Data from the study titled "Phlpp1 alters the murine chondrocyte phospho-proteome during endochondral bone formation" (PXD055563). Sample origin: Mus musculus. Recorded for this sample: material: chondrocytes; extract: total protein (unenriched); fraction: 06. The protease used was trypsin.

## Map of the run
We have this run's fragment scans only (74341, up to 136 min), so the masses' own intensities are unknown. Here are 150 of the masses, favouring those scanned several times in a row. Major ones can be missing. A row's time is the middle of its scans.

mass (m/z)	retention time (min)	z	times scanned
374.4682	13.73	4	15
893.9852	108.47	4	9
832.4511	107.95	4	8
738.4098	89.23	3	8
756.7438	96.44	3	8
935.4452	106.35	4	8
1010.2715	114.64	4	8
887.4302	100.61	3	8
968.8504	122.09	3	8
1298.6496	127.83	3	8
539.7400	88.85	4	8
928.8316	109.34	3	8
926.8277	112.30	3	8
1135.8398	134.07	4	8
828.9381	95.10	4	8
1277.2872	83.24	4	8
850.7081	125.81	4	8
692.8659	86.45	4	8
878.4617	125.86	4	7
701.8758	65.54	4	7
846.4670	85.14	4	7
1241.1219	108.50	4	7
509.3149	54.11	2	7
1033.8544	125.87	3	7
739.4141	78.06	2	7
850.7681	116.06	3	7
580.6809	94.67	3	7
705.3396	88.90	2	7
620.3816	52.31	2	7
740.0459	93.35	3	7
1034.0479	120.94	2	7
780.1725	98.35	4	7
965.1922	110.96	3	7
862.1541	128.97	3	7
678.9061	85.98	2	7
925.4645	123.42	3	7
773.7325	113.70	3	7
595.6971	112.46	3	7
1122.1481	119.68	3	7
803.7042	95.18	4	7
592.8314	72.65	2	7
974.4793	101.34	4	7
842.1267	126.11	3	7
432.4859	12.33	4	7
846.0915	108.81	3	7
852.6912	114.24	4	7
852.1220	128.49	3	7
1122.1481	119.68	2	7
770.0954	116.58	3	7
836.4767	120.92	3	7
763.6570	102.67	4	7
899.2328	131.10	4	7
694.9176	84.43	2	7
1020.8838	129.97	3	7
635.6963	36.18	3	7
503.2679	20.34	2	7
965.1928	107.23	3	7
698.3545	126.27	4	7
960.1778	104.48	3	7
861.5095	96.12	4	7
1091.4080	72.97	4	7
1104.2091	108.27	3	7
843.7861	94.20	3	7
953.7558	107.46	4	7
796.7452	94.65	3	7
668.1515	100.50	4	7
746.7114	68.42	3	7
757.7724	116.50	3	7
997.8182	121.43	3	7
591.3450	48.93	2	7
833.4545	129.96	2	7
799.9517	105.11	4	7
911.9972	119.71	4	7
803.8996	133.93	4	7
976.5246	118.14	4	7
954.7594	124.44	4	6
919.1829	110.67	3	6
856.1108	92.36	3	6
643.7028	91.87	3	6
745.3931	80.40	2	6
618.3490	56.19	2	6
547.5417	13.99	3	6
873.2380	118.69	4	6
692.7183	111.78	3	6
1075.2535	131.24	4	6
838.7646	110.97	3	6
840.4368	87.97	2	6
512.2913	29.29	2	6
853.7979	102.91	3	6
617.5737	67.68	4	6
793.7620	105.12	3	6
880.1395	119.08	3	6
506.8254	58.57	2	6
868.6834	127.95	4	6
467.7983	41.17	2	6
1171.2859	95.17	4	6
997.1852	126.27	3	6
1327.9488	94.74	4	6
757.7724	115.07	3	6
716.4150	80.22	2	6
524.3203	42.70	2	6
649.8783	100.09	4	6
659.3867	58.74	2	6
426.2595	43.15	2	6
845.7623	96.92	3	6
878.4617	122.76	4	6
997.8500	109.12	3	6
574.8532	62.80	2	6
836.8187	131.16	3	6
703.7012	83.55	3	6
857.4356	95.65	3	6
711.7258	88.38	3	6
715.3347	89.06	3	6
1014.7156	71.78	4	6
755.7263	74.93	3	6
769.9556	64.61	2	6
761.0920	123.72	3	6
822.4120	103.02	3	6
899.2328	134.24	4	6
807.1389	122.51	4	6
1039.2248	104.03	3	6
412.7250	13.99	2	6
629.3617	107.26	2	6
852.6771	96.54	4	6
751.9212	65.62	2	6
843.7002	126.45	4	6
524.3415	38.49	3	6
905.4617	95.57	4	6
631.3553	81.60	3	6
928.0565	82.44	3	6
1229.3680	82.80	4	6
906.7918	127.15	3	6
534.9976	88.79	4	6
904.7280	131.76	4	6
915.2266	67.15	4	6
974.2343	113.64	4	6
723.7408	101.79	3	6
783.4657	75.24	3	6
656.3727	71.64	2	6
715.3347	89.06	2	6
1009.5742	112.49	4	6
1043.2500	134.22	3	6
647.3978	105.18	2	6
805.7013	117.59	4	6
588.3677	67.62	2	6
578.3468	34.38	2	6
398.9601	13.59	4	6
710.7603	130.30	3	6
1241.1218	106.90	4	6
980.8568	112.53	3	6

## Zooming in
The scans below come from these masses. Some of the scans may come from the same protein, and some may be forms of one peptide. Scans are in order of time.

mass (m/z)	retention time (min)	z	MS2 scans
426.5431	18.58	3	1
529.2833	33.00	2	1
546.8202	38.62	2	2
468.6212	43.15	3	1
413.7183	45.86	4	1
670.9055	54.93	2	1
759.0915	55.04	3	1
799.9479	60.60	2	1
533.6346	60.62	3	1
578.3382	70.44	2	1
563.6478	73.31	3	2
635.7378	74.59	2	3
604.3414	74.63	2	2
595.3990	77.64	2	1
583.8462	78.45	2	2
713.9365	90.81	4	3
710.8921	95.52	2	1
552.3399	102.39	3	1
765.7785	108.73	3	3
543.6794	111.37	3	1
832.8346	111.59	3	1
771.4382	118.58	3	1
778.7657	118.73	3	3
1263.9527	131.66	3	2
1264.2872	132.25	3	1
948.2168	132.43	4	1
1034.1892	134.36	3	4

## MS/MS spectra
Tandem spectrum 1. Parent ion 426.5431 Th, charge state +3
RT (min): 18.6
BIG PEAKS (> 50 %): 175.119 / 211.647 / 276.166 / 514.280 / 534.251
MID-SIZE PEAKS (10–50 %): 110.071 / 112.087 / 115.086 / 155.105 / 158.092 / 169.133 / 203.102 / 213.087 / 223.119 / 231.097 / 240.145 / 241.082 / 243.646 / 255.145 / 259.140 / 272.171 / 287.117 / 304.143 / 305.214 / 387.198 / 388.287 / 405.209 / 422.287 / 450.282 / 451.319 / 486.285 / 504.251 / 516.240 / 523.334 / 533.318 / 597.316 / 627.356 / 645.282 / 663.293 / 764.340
Peak annotations: 175.12 = y1 +R | 276.17 = y2 +T | 405.21 = y3 +E | 534.25 = y4 +E | 663.29 = y5 +E | 764.34 = y6 +T | 304.14 = b2 +M(+15.99)R | 514.28 = b4 +PL | 158.09 = y1-NH3 | 259.14 = y2-NH3 | 387.20 = y3-H2O | 516.24 = y4-H2O | 645.28 = y5-H2O | 240.15 = b2-CH4SO | 287.12 = b2-NH3 | 450.28 = b4-CH4SO | 597.32 = b5-H2O | 486.29 = a4 | 203.10 = int TE-CO | 213.09 = int TE-H2O | 231.10 = int TE | 112.09 = imm. R-NH3
Candidate peptides:
  M(+15.99)RPLTEEETR, firm

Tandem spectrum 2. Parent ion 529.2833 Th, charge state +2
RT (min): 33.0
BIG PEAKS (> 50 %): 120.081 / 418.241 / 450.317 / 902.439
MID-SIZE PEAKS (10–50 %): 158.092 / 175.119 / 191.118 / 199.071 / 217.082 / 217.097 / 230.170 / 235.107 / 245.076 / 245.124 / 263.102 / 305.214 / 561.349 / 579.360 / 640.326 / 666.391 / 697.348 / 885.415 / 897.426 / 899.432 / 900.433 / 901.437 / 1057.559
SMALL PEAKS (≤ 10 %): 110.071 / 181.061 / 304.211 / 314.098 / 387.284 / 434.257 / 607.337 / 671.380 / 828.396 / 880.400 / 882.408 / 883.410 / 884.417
Peak annotations: 175.12 = y1 +R | 418.24 = y4 +GVS | 640.33 = b3 +(+304.21)-YGD | 697.35 = b4 +G | 158.09 = y1-NH3 | 245.12 = y2-NH3 | 1057.56 = prec | 305.21 = tag ion
Candidate peptides:
  (+304.21)-YGDGVSR, good

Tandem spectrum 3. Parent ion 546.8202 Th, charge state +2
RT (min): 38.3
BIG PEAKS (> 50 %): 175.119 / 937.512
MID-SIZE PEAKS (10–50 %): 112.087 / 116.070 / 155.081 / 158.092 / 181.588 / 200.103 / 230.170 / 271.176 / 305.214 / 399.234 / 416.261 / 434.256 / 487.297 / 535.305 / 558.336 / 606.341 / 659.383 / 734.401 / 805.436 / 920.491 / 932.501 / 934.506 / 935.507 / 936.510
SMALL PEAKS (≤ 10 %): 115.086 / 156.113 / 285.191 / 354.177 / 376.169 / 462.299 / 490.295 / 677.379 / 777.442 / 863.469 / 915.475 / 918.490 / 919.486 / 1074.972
Peak annotations: 175.12 = y1 +R | 416.26 = y4 +GAL | 487.30 = y5 +A | 558.34 = y6 +A | 659.38 = y7 +T | 434.26 = b1 +(+304.21)-E | 535.31 = b2 +T | 606.34 = b3 +A | 677.38 = b4 +A | 734.40 = b5 +G | 805.44 = b6 +A | 158.09 = y1-NH3 | 271.18 = y2-NH3 | 399.23 = y4-NH3 | 777.44 = a6 | 200.10 = int AAG | 112.09 = imm. R-NH3 | 305.21 = tag ion
Candidate peptides:
  (+304.21)-ETAAGALR, firm

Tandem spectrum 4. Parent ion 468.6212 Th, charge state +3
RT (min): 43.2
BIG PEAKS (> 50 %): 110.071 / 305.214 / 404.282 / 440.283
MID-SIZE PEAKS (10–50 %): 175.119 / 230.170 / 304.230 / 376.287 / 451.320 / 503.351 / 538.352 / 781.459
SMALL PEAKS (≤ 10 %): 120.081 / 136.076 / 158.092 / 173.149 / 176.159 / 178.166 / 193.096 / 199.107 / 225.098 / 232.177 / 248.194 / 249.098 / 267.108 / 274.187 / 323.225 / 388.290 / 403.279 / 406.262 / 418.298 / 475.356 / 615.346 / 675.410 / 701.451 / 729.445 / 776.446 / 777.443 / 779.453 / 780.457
Peak annotations: 451.32 = y1 +K(+304.21) | 538.35 = y2 +S | 675.41 = y3 +H | 404.28 = b1 +(+304.21)-V | 503.35 = b2 +V | 729.45 = b4 +PE | 376.29 = a1 | 475.36 = a2 | 701.45 = a4 | 110.07 = imm. H | 305.21 = tag ion
Candidate peptides:
  (+304.21)-VVPEHSK(+304.21), firm

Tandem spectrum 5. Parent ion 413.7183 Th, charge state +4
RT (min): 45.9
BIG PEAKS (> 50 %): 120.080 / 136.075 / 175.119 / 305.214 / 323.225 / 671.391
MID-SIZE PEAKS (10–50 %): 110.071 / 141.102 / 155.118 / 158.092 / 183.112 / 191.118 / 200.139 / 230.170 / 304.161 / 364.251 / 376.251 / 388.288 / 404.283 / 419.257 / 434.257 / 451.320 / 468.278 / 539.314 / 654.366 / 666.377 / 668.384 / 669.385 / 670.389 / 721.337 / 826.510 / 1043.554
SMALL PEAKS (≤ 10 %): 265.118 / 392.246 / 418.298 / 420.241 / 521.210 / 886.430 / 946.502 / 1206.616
Peak annotations: no assignments
Candidate peptides: unassigned

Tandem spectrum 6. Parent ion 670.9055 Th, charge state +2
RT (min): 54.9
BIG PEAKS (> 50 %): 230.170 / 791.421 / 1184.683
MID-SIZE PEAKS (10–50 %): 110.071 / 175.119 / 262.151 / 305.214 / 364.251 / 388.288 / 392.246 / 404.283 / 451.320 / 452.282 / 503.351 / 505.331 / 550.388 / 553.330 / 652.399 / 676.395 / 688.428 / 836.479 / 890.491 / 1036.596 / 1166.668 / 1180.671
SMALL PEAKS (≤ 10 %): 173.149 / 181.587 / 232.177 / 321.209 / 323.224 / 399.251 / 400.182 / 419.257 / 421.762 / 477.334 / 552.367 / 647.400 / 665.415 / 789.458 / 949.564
Peak annotations: 451.32 = y1 +K(+304.21) | 550.39 = y2 +V | 665.42 = y3 +D | 836.48 = y5 +GN | 949.56 = y6 +L | 392.25 = b1 +(+304.21)-S | 505.33 = b2 +L | 676.40 = b4 +GN | 791.42 = b5 +D | 890.49 = b6 +V | 647.40 = y3-H2O | 364.25 = a1 | 477.33 = a2 | 400.18 = int LGND | 305.21 = tag ion
Candidate peptides:
  (+304.21)-SLGNDVK(+304.21), firm

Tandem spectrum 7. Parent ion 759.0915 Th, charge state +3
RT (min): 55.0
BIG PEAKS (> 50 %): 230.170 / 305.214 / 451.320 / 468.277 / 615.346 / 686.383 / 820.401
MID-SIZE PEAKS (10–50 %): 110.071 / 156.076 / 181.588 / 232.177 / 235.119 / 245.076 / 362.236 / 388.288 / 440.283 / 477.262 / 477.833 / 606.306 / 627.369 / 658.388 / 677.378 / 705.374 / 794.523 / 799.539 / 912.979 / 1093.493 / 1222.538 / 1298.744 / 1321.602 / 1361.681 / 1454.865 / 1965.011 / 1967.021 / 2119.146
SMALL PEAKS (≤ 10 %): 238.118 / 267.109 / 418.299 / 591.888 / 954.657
Peak annotations: 451.32 = y1 +K(+304.21) | 954.66 = y3 +AK(+304.21) | 477.83 = y3++ | 591.89 = y5++ +EV | 362.24 = b1 +(+304.21)-G | 477.26 = b2 +D | 606.31 = b3 +E | 705.37 = b4 +V | 820.40 = b5 +D | 1093.49 = b8 +GTD | 1222.54 = b9 +E | 1321.60 = b10 +V | 912.98 = b12++ +AK(+304.21) | 677.38 = a4 | 305.21 = tag ion
Candidate peptides:
  (+304.21)-GDEVDGTDEVAK(+304.21)K(+304.21), firm

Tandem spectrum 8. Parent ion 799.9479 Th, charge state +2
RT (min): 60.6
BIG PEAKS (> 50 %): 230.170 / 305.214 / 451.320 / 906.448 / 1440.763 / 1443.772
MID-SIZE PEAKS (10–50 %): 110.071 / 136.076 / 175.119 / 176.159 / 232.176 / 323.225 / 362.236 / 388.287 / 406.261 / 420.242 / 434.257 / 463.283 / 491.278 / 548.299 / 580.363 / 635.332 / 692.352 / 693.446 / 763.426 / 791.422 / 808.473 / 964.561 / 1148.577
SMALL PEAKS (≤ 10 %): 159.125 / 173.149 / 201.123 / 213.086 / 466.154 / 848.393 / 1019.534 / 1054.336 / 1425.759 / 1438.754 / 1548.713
Peak annotations: 451.32 = y1 +K(+304.21) | 580.36 = y2 +E | 693.45 = y3 +L | 808.47 = y4 +D | 964.56 = y6 +GV | 362.24 = b1 +(+304.21)-G | 491.28 = b2 +E | 548.30 = b3 +G | 635.33 = b4 +S | 692.35 = b5 +G | 791.42 = b6 +V | 906.45 = b7 +D | 1019.53 = b8 +L | 1148.58 = b9 +E | 463.28 = a2 | 763.43 = a6 | 305.21 = tag ion
Candidate peptides:
  (+304.21)-GEGSGVDLEK(+304.21), firm

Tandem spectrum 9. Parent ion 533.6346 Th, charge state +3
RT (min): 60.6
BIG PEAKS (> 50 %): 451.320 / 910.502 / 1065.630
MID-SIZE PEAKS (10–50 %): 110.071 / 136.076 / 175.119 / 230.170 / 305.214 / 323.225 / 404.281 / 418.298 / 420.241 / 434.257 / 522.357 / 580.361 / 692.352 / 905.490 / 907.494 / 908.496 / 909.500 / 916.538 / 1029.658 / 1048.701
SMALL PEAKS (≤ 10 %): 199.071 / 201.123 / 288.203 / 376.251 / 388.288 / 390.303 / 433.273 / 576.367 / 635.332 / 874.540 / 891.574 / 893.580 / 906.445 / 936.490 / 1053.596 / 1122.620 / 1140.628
Same neutral mass as scan 8, at another charge and at about the same time. The peaks in common include that scan's b4, b5, b7, y1 and y2.
Peak annotations: 451.32 = y1 +K(+304.21) | 580.36 = y2 +E | 635.33 = b4 | 692.35 = b5 +G | 906.45 = b7 +VD | 305.21 = tag ion
Candidate peptides:
  (+304.21)-GEGSGVDLEK(+304.21), good

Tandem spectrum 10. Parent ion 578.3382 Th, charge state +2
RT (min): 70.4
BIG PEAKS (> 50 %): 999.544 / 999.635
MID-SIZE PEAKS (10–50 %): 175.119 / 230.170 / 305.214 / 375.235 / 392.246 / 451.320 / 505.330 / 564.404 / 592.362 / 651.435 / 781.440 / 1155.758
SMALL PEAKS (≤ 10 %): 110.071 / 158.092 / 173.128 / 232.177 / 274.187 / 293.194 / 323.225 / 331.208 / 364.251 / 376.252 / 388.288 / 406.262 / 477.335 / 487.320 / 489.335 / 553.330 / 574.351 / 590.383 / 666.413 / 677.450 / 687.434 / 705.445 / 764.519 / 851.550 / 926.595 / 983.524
Peak annotations: 175.12 = y1 +R | 274.19 = y2 +V | 375.24 = y3 +T | 406.26 = b1 +(+304.21)-T | 553.33 = b2 +F | 666.41 = b3 +I | 781.44 = b4 +D | 158.09 = y1-NH3 | 305.21 = tag ion
Candidate peptides:
  (+304.21)-TFIDTVR, good

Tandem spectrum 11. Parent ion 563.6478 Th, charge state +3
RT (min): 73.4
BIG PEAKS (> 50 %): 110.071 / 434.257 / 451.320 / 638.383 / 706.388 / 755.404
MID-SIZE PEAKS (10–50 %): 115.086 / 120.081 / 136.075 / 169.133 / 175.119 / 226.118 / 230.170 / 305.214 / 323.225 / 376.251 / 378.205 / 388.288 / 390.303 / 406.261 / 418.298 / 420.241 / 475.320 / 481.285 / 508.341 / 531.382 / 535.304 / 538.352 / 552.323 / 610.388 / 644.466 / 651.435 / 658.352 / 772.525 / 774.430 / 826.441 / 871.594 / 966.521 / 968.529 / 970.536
Peak annotations: 175.12 = y1 +R | 658.35 = y6 | 755.40 = y7 +P | 378.21 = y7++ | 826.44 = y8 +A | 418.30 = b1 +(+304.21)-L | 475.32 = b2 +G | 638.38 = b3 +Y | 390.30 = a1 | 610.39 = a3 | 136.08 = imm. Y | 305.21 = tag ion
Candidate peptides:
  (+304.21)-LGYPQAPPSGLER, firm

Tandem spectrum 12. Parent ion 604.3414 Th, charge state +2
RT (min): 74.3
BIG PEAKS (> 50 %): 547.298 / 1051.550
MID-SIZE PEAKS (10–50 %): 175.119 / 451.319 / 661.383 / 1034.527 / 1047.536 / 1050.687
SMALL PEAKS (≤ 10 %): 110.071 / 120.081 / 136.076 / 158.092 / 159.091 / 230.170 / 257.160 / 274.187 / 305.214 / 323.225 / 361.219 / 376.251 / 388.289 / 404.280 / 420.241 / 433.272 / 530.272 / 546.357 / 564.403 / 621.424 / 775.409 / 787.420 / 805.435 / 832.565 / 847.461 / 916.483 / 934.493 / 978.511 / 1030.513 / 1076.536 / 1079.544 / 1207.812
Peak annotations: 175.12 = y1 +R | 274.19 = y2 +V | 361.22 = y3 +S | 547.30 = y4 +W | 775.41 = y6 +LD | 433.27 = b1 +(+304.21)-Q | 546.36 = b2 +L | 661.38 = b3 +D | 847.46 = b4 +W | 934.49 = b5 +S | 158.09 = y1-NH3 | 257.16 = y2-NH3 | 530.27 = y4-NH3 | 916.48 = b5-H2O | 159.09 = imm. W | 305.21 = tag ion
Candidate peptides:
  (+304.21)-QLDWSVR, firm

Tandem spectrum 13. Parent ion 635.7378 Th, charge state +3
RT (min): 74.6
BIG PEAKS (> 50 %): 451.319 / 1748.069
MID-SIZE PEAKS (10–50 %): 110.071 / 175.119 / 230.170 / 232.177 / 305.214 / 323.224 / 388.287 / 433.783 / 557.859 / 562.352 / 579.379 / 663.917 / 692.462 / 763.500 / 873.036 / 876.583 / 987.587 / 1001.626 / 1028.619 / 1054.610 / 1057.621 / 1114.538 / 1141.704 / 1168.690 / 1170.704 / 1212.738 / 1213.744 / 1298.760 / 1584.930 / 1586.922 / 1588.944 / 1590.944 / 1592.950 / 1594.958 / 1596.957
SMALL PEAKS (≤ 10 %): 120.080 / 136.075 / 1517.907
Peak annotations: 451.32 = y1 +K(+304.21) | 579.38 = y2 +Q | 692.46 = y3 +L | 763.50 = y4 +A | 876.58 = y5 +L | 1168.69 = y7 +EY | 433.78 = b2++ +(+304.21)-K(+304.21)E | 1213.74 = b5 +YLA | 663.92 = b6++ +L | 562.35 = y2-NH3 | 1001.63 = a3 | 136.08 = imm. Y | 305.21 = tag ion
Candidate peptides:
  (+304.21)-K(+304.21)EYLALQK(+304.21), firm

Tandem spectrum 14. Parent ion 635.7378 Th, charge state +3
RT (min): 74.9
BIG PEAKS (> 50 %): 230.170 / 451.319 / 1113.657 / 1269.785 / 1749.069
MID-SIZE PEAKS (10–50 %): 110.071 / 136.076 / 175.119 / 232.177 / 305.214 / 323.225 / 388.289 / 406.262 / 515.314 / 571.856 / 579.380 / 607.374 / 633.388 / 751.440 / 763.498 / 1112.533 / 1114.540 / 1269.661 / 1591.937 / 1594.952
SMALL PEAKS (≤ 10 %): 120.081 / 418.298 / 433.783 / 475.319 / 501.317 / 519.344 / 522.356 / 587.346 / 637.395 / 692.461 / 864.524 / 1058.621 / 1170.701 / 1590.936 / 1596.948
The same precursor as scan 13 and at about the same time. Shared peaks include scan 13's b2++, y1, y2, y3 and y4.
Peak annotations: 451.32 = y1 +K(+304.21) | 579.38 = y2 +Q | 692.46 = y3 +L | 763.50 = y4 +A | 433.78 = b2++ +(+304.21)-K(+304.21)E | 515.31 = b3++ +Y | 571.86 = b4++ +L | 607.37 = b5++ +A | 136.08 = imm. Y | 305.21 = tag ion
Candidate peptides:
  (+304.21)-K(+304.21)EYLALQK(+304.21), firm

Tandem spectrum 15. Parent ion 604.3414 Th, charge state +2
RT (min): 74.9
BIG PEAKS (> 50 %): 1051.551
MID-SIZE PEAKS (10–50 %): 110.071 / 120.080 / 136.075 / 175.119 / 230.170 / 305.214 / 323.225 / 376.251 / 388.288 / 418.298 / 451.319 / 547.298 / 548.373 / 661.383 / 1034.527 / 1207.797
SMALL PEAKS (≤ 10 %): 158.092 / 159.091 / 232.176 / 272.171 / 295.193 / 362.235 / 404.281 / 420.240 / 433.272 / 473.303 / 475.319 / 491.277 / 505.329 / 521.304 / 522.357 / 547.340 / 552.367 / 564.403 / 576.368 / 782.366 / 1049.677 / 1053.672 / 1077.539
Peak annotations: 175.12 = y1 +R | 547.30 = y4 +WSV | 433.27 = b1 +(+304.21)-Q | 661.38 = b3 +LD | 158.09 = y1-NH3 | 159.09 = imm. W | 305.21 = tag ion
Candidate peptides:
  (+304.21)-QLDWSVR, tentative
  (+304.21)-LQDQPFR, speculative

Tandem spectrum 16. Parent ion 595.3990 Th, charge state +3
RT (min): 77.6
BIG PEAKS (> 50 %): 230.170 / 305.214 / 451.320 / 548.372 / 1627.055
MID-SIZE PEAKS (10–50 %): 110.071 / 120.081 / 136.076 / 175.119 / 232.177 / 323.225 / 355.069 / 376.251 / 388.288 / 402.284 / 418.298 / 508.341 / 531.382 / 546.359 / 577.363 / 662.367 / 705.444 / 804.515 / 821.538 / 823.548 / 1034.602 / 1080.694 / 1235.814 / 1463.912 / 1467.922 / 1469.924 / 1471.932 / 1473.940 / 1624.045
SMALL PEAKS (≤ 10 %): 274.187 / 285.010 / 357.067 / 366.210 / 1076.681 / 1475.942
Peak annotations: 451.32 = y1 +K(+304.21) | 548.37 = y2 +P | 418.30 = b1 +(+304.21)-L | 531.38 = b2 +L | 705.44 = b4 +SS | 804.52 = b5 +V | 305.21 = tag ion
Candidate peptides:
  (+304.21)-LLSSVK(+304.21)PK(+304.21), firm

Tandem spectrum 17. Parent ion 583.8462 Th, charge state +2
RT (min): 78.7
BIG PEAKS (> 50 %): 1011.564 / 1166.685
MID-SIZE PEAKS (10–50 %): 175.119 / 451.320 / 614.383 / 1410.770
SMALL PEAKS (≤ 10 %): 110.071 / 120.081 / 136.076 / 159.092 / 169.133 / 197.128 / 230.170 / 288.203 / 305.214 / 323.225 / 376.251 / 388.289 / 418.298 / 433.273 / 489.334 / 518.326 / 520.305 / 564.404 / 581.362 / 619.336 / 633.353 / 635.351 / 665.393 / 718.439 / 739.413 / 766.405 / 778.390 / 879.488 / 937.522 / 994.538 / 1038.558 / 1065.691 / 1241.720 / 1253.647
Peak annotations: 175.12 = y1 +R | 288.20 = y2 +L | 376.25 = b1 +(+304.21)-A | 433.27 = b2 +G | 619.34 = b4 +GE | 766.41 = b5 +F | 879.49 = b6 +L | 1166.69 = prec | 120.08 = imm. F | 305.21 = tag ion
Candidate peptides:
  (+304.21)-AGGEFLLR, good

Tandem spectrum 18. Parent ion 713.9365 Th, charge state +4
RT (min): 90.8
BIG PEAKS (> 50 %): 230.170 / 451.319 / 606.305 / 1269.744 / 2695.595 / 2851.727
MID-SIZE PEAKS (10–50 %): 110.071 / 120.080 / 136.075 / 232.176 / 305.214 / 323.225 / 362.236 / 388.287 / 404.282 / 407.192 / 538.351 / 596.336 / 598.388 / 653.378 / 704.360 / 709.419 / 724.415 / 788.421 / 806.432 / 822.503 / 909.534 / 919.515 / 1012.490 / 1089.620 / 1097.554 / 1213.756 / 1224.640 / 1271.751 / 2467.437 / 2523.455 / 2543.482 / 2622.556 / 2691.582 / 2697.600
Peak annotations: 451.32 = y1 +K(+304.21) | 362.24 = b1 +(+304.21)-G | 596.34 = b3 +FS | 709.42 = b4 +L | 822.50 = b5 +L | 909.53 = b6 +S | 1224.64 = b9 +AED | 120.08 = imm. F | 305.21 = tag ion
Candidate peptides:
  (+304.21)-GFSLLSAEDK(+304.21)EALK(+304.21)K(+304.21), firm

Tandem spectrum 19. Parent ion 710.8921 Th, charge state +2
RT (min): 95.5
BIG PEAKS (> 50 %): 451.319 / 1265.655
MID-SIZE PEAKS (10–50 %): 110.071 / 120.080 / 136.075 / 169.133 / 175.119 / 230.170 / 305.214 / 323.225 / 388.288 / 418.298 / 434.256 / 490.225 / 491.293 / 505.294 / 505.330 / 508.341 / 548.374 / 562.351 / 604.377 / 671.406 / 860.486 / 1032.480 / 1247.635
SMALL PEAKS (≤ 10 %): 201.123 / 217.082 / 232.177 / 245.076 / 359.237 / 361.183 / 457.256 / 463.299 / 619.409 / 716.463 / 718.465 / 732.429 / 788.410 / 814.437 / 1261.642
Peak annotations: 175.12 = y1 +R | 361.18 = y3 +AD | 490.23 = y4 +E | 491.29 = b1 +(+304.21)-W | 604.38 = b2 +L | 463.30 = a1 | 305.21 = tag ion
Candidate peptides:
  (+304.21)-WLIVDEADR, firm

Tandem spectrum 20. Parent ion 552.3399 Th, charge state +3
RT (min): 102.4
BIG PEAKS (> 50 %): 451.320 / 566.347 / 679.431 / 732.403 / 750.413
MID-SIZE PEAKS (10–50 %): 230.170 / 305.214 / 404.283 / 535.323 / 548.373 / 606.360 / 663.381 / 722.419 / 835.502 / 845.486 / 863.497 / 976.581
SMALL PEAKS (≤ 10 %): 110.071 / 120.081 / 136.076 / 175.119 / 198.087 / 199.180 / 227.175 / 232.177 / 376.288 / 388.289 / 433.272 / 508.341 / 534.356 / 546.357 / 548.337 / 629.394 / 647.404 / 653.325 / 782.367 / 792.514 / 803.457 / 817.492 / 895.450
Peak annotations: 451.32 = y1 +K(+304.21) | 566.35 = y2 +D | 679.43 = y3 +L | 792.51 = y4 +L | 404.28 = b1 +(+304.21)-V | 535.32 = b2 +M | 606.36 = b3 +A | 663.38 = b4 +G | 750.41 = b5 +S | 863.50 = b6 +L | 976.58 = b7 +L | 548.34 = y2-H2O | 732.40 = b5-H2O | 845.49 = b6-H2O | 376.29 = a1 | 722.42 = a5 | 835.50 = a6 | 199.18 = int LL-CO | 227.18 = int LL | 305.21 = tag ion
Candidate peptides:
  (+304.21)-VMAGSLLLDK(+304.21), firm

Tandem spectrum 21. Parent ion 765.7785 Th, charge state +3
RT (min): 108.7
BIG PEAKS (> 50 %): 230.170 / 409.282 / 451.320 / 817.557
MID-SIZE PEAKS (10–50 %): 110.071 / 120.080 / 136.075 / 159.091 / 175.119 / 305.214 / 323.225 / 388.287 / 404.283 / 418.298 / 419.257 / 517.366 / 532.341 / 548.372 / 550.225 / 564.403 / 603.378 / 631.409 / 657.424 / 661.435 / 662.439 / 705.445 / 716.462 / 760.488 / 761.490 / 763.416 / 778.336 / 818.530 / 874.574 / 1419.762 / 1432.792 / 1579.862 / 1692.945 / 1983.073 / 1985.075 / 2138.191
Peak annotations: 451.32 = y1 +K(+304.21) | 548.37 = y2 +P | 817.56 = y4 +IR | 409.28 = y4++ | 1432.79 = y9 | 1579.86 = y10 +F | 1692.95 = y11 +L | 419.26 = b1 +(+304.21)-N | 532.34 = b2 +L | 603.38 = b3 +A | 716.46 = b4 +L | 120.08 = imm. F | 305.21 = tag ion
Candidate peptides:
  (+304.21)-NLALFEEELDIRPK(+304.21), firm

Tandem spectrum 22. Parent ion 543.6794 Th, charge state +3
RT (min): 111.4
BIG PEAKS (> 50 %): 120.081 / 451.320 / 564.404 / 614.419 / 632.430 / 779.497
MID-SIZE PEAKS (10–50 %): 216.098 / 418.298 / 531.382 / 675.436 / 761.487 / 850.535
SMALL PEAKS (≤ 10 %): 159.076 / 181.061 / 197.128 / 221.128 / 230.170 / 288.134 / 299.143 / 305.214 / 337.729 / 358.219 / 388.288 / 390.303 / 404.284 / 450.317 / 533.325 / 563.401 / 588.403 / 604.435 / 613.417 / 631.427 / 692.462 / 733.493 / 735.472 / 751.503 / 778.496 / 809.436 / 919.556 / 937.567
Peak annotations: 451.32 = y1 +K(+304.21) | 564.40 = y2 +L | 692.46 = y3 +Q | 418.30 = b1 +(+304.21)-L | 531.38 = b2 +L | 632.43 = b3 +T | 779.50 = b4 +F | 850.54 = b5 +A | 937.57 = b6 +S | 675.44 = y3-NH3 | 614.42 = b3-H2O | 761.49 = b4-H2O | 919.56 = b6-H2O | 390.30 = a1 | 604.44 = a3 | 751.50 = a4 | 159.08 = int AS | 216.10 = int SQ | 120.08 = imm. F | 305.21 = tag ion
Candidate peptides:
  (+304.21)-LLTFASQLK(+304.21), firm

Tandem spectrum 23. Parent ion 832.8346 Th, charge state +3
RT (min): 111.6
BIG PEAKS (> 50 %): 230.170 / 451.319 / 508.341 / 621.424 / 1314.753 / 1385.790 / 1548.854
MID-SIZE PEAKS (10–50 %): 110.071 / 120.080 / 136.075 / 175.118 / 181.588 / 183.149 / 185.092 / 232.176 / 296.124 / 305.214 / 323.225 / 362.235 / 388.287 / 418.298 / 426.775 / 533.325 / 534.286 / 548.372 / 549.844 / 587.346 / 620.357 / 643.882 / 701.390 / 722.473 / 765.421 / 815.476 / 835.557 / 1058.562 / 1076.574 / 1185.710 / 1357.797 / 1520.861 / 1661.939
Peak annotations: 451.32 = y1 +K(+304.21) | 508.34 = y2 +G | 621.42 = y3 +L | 722.47 = y4 +T | 835.56 = y5 +I | 426.78 = b2++ +(+304.21)-K(+304.21)D | 549.84 = b4++ +FV | 1185.71 = b5 +S | 1314.75 = b6 +E | 1385.79 = b7 +A | 1548.85 = b8 +Y | 1661.94 = b9 +L | 1357.80 = a7 | 1520.86 = a8 | 120.08 = imm. F | 136.08 = imm. Y | 305.21 = tag ion
Candidate peptides:
  (+304.21)-K(+304.21)DFVSEAYLITLGK(+304.21), tentative
  (+304.21)-K(+304.21)DFVSEAYLLTLGK(+304.21), tentative

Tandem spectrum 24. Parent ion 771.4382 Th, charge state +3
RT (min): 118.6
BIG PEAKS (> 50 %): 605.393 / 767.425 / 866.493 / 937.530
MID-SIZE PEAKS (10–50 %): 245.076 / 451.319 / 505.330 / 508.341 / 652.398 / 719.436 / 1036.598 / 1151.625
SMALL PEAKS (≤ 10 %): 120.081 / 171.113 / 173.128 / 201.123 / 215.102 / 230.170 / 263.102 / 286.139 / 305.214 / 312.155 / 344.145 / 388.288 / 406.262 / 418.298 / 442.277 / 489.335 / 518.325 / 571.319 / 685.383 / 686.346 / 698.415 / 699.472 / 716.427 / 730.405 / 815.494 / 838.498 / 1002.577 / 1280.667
Peak annotations: 451.32 = y1 +K(+304.21) | 508.34 = y2 +G | 605.39 = y3 +P | 719.44 = y4 +N | 406.26 = b1 +(+304.21)-T | 505.33 = b2 +V | 652.40 = b3 +F | 767.43 = b4 +D | 866.49 = b5 +V | 937.53 = b6 +A | 1036.60 = b7 +V | 1151.63 = b8 +D | 1280.67 = b9 +E | 815.49 = y5-NH3 | 838.50 = a5 | 171.11 = int VA | 173.13 = int LS-CO | 201.12 = int LS | 215.10 = int DV | 245.08 = int DE | 263.10 = int FD | 286.14 = int DVA | 344.15 = int VDE | 120.08 = imm. F | 305.21 = tag ion
Candidate peptides:
  (+304.21)-TVFDVAVDELSLNPGK(+304.21), firm
Probable co-eluting peptide: (+304.21)-VNPTVFFDITADDEPLGR [z=3] - 442.28 = y4 | 518.33 = b2 | 571.32 = y5 | 686.35 = y6 | 716.43 = b4

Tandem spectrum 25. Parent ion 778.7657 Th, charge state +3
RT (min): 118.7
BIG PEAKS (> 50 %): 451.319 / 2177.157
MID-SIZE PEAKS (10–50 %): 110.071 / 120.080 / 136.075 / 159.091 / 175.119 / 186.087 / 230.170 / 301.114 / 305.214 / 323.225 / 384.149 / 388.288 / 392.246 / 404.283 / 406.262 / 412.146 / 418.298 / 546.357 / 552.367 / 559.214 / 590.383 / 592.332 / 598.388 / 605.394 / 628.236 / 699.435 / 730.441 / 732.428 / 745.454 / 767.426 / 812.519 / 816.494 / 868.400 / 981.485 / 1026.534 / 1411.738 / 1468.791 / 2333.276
Peak annotations: 451.32 = y1 +K(+304.21) | 605.39 = y3 +PG | 592.33 = y8++ | 1468.79 = y11 +AVD | 406.26 = b1 +(+304.21)-T | 767.43 = b4 +VFD | 120.08 = imm. F | 305.21 = tag ion
Candidate peptides:
  (+304.21)-TVFDVAVDELSLNPGK(+304.21) with a sodium ion in place of a proton (+21.982 Da) (unlocalised), tentative

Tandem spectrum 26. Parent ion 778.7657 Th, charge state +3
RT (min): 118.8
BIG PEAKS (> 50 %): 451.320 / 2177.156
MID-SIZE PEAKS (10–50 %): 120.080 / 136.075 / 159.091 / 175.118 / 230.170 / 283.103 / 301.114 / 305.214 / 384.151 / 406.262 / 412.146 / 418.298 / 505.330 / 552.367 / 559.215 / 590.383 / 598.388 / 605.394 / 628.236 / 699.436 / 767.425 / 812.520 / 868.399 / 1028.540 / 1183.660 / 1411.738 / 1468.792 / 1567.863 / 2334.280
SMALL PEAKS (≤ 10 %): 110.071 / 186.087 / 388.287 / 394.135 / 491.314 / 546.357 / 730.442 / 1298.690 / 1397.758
Relative to scan 24, this peptide measures about 21.98 Da heavier. Recurring here: that scan's b1, b2, b4, y1 and y3.
Peak annotations: 451.32 = y1 +K(+304.21) | 605.39 = y3 +PG | 1183.66 = y8 | 1298.69 = y9 +D | 1397.76 = y10 +V | 1468.79 = y11 +A | 1567.86 = y12 +V | 406.26 = b1 +(+304.21)-T | 505.33 = b2 +V | 767.43 = b4 +FD | 491.31 = y2-NH3 | 2334.28 = prec | 120.08 = imm. F | 305.21 = tag ion
Candidate peptides:
  (+304.21)-TVFDVAVDELSLNPGK(+304.21) with a sodium ion in place of a proton (+21.982 Da); the site is not settled, good

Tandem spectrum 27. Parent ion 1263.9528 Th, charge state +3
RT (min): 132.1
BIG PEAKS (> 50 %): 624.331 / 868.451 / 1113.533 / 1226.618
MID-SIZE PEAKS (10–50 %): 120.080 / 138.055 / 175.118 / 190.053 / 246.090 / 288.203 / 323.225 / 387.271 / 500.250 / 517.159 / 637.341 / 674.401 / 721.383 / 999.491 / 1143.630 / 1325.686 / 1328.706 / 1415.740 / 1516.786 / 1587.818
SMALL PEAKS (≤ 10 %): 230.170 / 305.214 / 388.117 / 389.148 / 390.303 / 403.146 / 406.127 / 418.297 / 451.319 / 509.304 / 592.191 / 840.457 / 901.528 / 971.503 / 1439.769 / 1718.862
Peak annotations: 175.12 = y1 +R | 288.20 = y2 +I | 387.27 = y3 +V | 674.40 = y6 +GMV | 901.53 = y8 +NI | 1143.63 = y10 +QN | 1328.71 = y12 +GQ | 1415.74 = y13 +S | 1516.79 = y14 +T | 1587.82 = y15 +A | 1718.86 = y16 +M | 509.30 = b2 +(+304.21)-GF | 624.33 = b3 +D | 721.38 = b4 +P | 868.45 = b5 +F | 999.49 = b6 +M | 1113.53 = b7 +N | 1226.62 = b8 +L | 1325.69 = b9 +V | 840.46 = a5 | 971.50 = a6 | 246.09 = int MN | 389.15 = int EC(+57.02)V | 120.08 = imm. F | 305.21 = tag ion
Candidate peptides:
  (+304.21)-GFDPFMNLVIDEC(+57.02)VEMATSGQQNNIGMVVIR as its M+1 isotope, firm

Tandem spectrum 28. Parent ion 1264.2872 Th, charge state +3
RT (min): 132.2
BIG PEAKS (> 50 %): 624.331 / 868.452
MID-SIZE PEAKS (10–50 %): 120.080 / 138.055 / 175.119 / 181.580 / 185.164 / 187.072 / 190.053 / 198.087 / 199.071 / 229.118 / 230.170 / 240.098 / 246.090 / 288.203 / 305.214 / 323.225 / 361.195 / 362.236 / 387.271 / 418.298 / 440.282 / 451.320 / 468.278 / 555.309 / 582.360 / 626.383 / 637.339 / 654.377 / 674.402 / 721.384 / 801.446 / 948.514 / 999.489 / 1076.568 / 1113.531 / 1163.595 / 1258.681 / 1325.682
Peak annotations: 175.12 = y1 +R | 288.20 = y2 +I | 387.27 = y3 +V | 674.40 = y6 +GMV | 362.24 = b1 +(+304.21)-G | 624.33 = b3 +FD | 721.38 = b4 +P | 868.45 = b5 +F | 999.49 = b6 +M | 1113.53 = b7 +N | 1325.68 = b9 +LV | 120.08 = imm. F | 305.21 = tag ion
Candidate peptides:
  (+304.21)-GFDPFMNLVIDEC(+57.02)VEMATSGQQNNIGMVVIR as its M+2 isotope, good

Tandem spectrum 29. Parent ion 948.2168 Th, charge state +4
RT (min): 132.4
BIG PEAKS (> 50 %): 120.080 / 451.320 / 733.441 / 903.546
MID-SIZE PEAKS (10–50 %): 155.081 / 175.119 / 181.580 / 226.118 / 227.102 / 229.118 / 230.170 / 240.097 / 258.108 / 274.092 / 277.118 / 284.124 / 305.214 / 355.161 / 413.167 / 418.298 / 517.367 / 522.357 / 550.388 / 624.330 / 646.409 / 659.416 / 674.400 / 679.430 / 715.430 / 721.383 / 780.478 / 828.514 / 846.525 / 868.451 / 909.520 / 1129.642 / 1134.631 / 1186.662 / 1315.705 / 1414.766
Peak annotations: 175.12 = y1 +R | 674.40 = y6 | 624.33 = b3 +(+304.21)-GFD | 721.38 = b4 +P | 868.45 = b5 +F | 120.08 = imm. F | 305.21 = tag ion
Candidate peptides:
  (+304.21)-GFDPFMNLVIDEC(+57.02)VEMATSGQQNNIGMVVIR as its M+1 isotope, tentative

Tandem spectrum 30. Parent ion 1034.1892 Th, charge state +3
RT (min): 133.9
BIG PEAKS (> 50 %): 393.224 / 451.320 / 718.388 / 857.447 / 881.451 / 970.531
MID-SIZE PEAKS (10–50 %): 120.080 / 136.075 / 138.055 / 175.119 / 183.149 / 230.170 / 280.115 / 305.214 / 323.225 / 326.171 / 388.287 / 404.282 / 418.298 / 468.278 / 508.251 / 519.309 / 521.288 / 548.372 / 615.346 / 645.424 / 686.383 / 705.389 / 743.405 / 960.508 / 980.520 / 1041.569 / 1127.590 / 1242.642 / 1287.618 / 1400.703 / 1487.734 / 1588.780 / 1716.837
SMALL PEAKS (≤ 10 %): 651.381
Peak annotations: 175.12 = y1 +R | 393.22 = y3 +FA | 508.25 = y4 +D | 718.39 = y6 +PL | 881.45 = y7 +Y | 980.52 = y8 +V | 1127.59 = y9 +F | 1287.62 = y10 +C(+57.02) | 1400.70 = y11 +L | 1487.73 = y12 +S | 1588.78 = y13 +T | 1716.84 = y15 +GA | 468.28 = b1 +(+304.21)-Y | 615.35 = b2 +F | 686.38 = b3 +A | 743.41 = b4 +G | 857.45 = b5 +N | 970.53 = b6 +L | 1041.57 = b7 +A | 1242.64 = b10 +SGG | 326.17 = int PLD | 120.08 = imm. F | 136.08 = imm. Y | 305.21 = tag ion
Candidate peptides:
  (+304.21)-YFAGNLASGGAAGATSLC(+57.02)FVYPLDFAR, firm

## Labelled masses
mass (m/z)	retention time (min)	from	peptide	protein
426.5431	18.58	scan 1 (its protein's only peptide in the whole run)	M(+15.99)RPLTEEETR	Nip7 (rests on one peptide)
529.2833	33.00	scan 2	(+304.21)-YGDGVSR	Slc12a4
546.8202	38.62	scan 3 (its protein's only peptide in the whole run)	(+304.21)-ETAAGALR	Heatr3 (rests on one peptide)
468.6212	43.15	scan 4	(+304.21)-VVPEHSK(+304.21)	Usp36
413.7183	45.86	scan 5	no label	-
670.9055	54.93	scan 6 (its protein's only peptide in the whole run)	(+304.21)-SLGNDVK(+304.21)	Protein Njmu-R1 (Q9CYI0) (rests on one peptide)
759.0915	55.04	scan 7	(+304.21)-GDEVDGTDEVAK(+304.21)K(+304.21)	Parp1
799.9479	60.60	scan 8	(+304.21)-GEGSGVDLEK(+304.21)	Usp36
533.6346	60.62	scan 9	(+304.21)-GEGSGVDLEK(+304.21)	Usp36
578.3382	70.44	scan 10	(+304.21)-TFIDTVR	Slc12a4
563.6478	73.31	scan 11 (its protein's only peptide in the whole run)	(+304.21)-LGYPQAPPSGLER	Kirrel1 (rests on one peptide)
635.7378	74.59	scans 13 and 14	(+304.21)-K(+304.21)EYLALQK(+304.21)	Larp7
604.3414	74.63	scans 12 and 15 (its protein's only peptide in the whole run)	(+304.21)-QLDWSVR	Cers5 (rests on one peptide)
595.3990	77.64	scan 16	(+304.21)-LLSSVK(+304.21)PK(+304.21)	Synrg
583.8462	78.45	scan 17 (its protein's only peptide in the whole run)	(+304.21)-AGGEFLLR	Renbp (rests on one peptide)
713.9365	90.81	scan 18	(+304.21)-GFSLLSAEDK(+304.21)EALK(+304.21)K(+304.21)	Parp1
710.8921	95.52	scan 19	(+304.21)-WLIVDEADR	Ddx31
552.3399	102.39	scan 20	(+304.21)-VMAGSLLLDK(+304.21)	Cyfip1
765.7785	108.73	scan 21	(+304.21)-NLALFEEELDIRPK(+304.21)	Slc12a4
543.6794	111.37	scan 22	(+304.21)-LLTFASQLK(+304.21)	Slc12a4 (or a close relative)
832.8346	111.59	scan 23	(+304.21)-K(+304.21)DFVSEAYLITLGK(+304.21) (I or L uncertain)	Cyfip1 (or a close relative)
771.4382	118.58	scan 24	(+304.21)-TVFDVAVDELSLNPGK(+304.21)	Hk2
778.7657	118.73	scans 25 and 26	(+304.21)-TVFDVAVDELSLNPGK(+304.21) and a sodium ion in place of a proton (+21.982 Da), position not fixed by the fragments	Hk2
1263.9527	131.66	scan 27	(+304.21)-GFDPFMNLVIDEC(+57.02)VEMATSGQQNNIGMVVIR as its M+1 isotope	Snrpg
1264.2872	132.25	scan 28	(+304.21)-GFDPFMNLVIDEC(+57.02)VEMATSGQQNNIGMVVIR as its M+2 isotope	Snrpg
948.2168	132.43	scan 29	(+304.21)-GFDPFMNLVIDEC(+57.02)VEMATSGQQNNIGMVVIR as its M+1 isotope (uncertain)	Snrpg, if the peptide is right
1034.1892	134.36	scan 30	(+304.21)-YFAGNLASGGAAGATSLC(+57.02)FVYPLDFAR	Slc25a4 (or a close relative)

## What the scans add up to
- Scans 2, 10, 21 and 22: 4 peptides of Solute carrier family 12 member 4 (Slc12a4, Q9JIS8). These scans cover residues 65-78, 486-492, 711-719 and 810-816 of its 1085 residues. 1 of the peptides could also come from a close relative.
- Scans 4, 8 and 9: 2 peptides of Ubiquitin carboxyl-terminal hydrolase 36 (Usp36, B1AQJ2). These scans cover residues 447-453 and 594-603 of its 1098 residues.
- Scans 7 and 18: 2 peptides of Poly [ADP-ribose] polymerase 1 (Parp1, P11103). These scans cover residues 183-197 and 210-222 of its 1013 residues.
- Scans 20 and 23: 2 peptides of Cytoplasmic FMR1-interacting protein 1 (Cyfip1, Q7TMB8). These scans cover residues 150-163 and 716-725 of its 1253 residues. 1 of the peptides could also come from a close relative.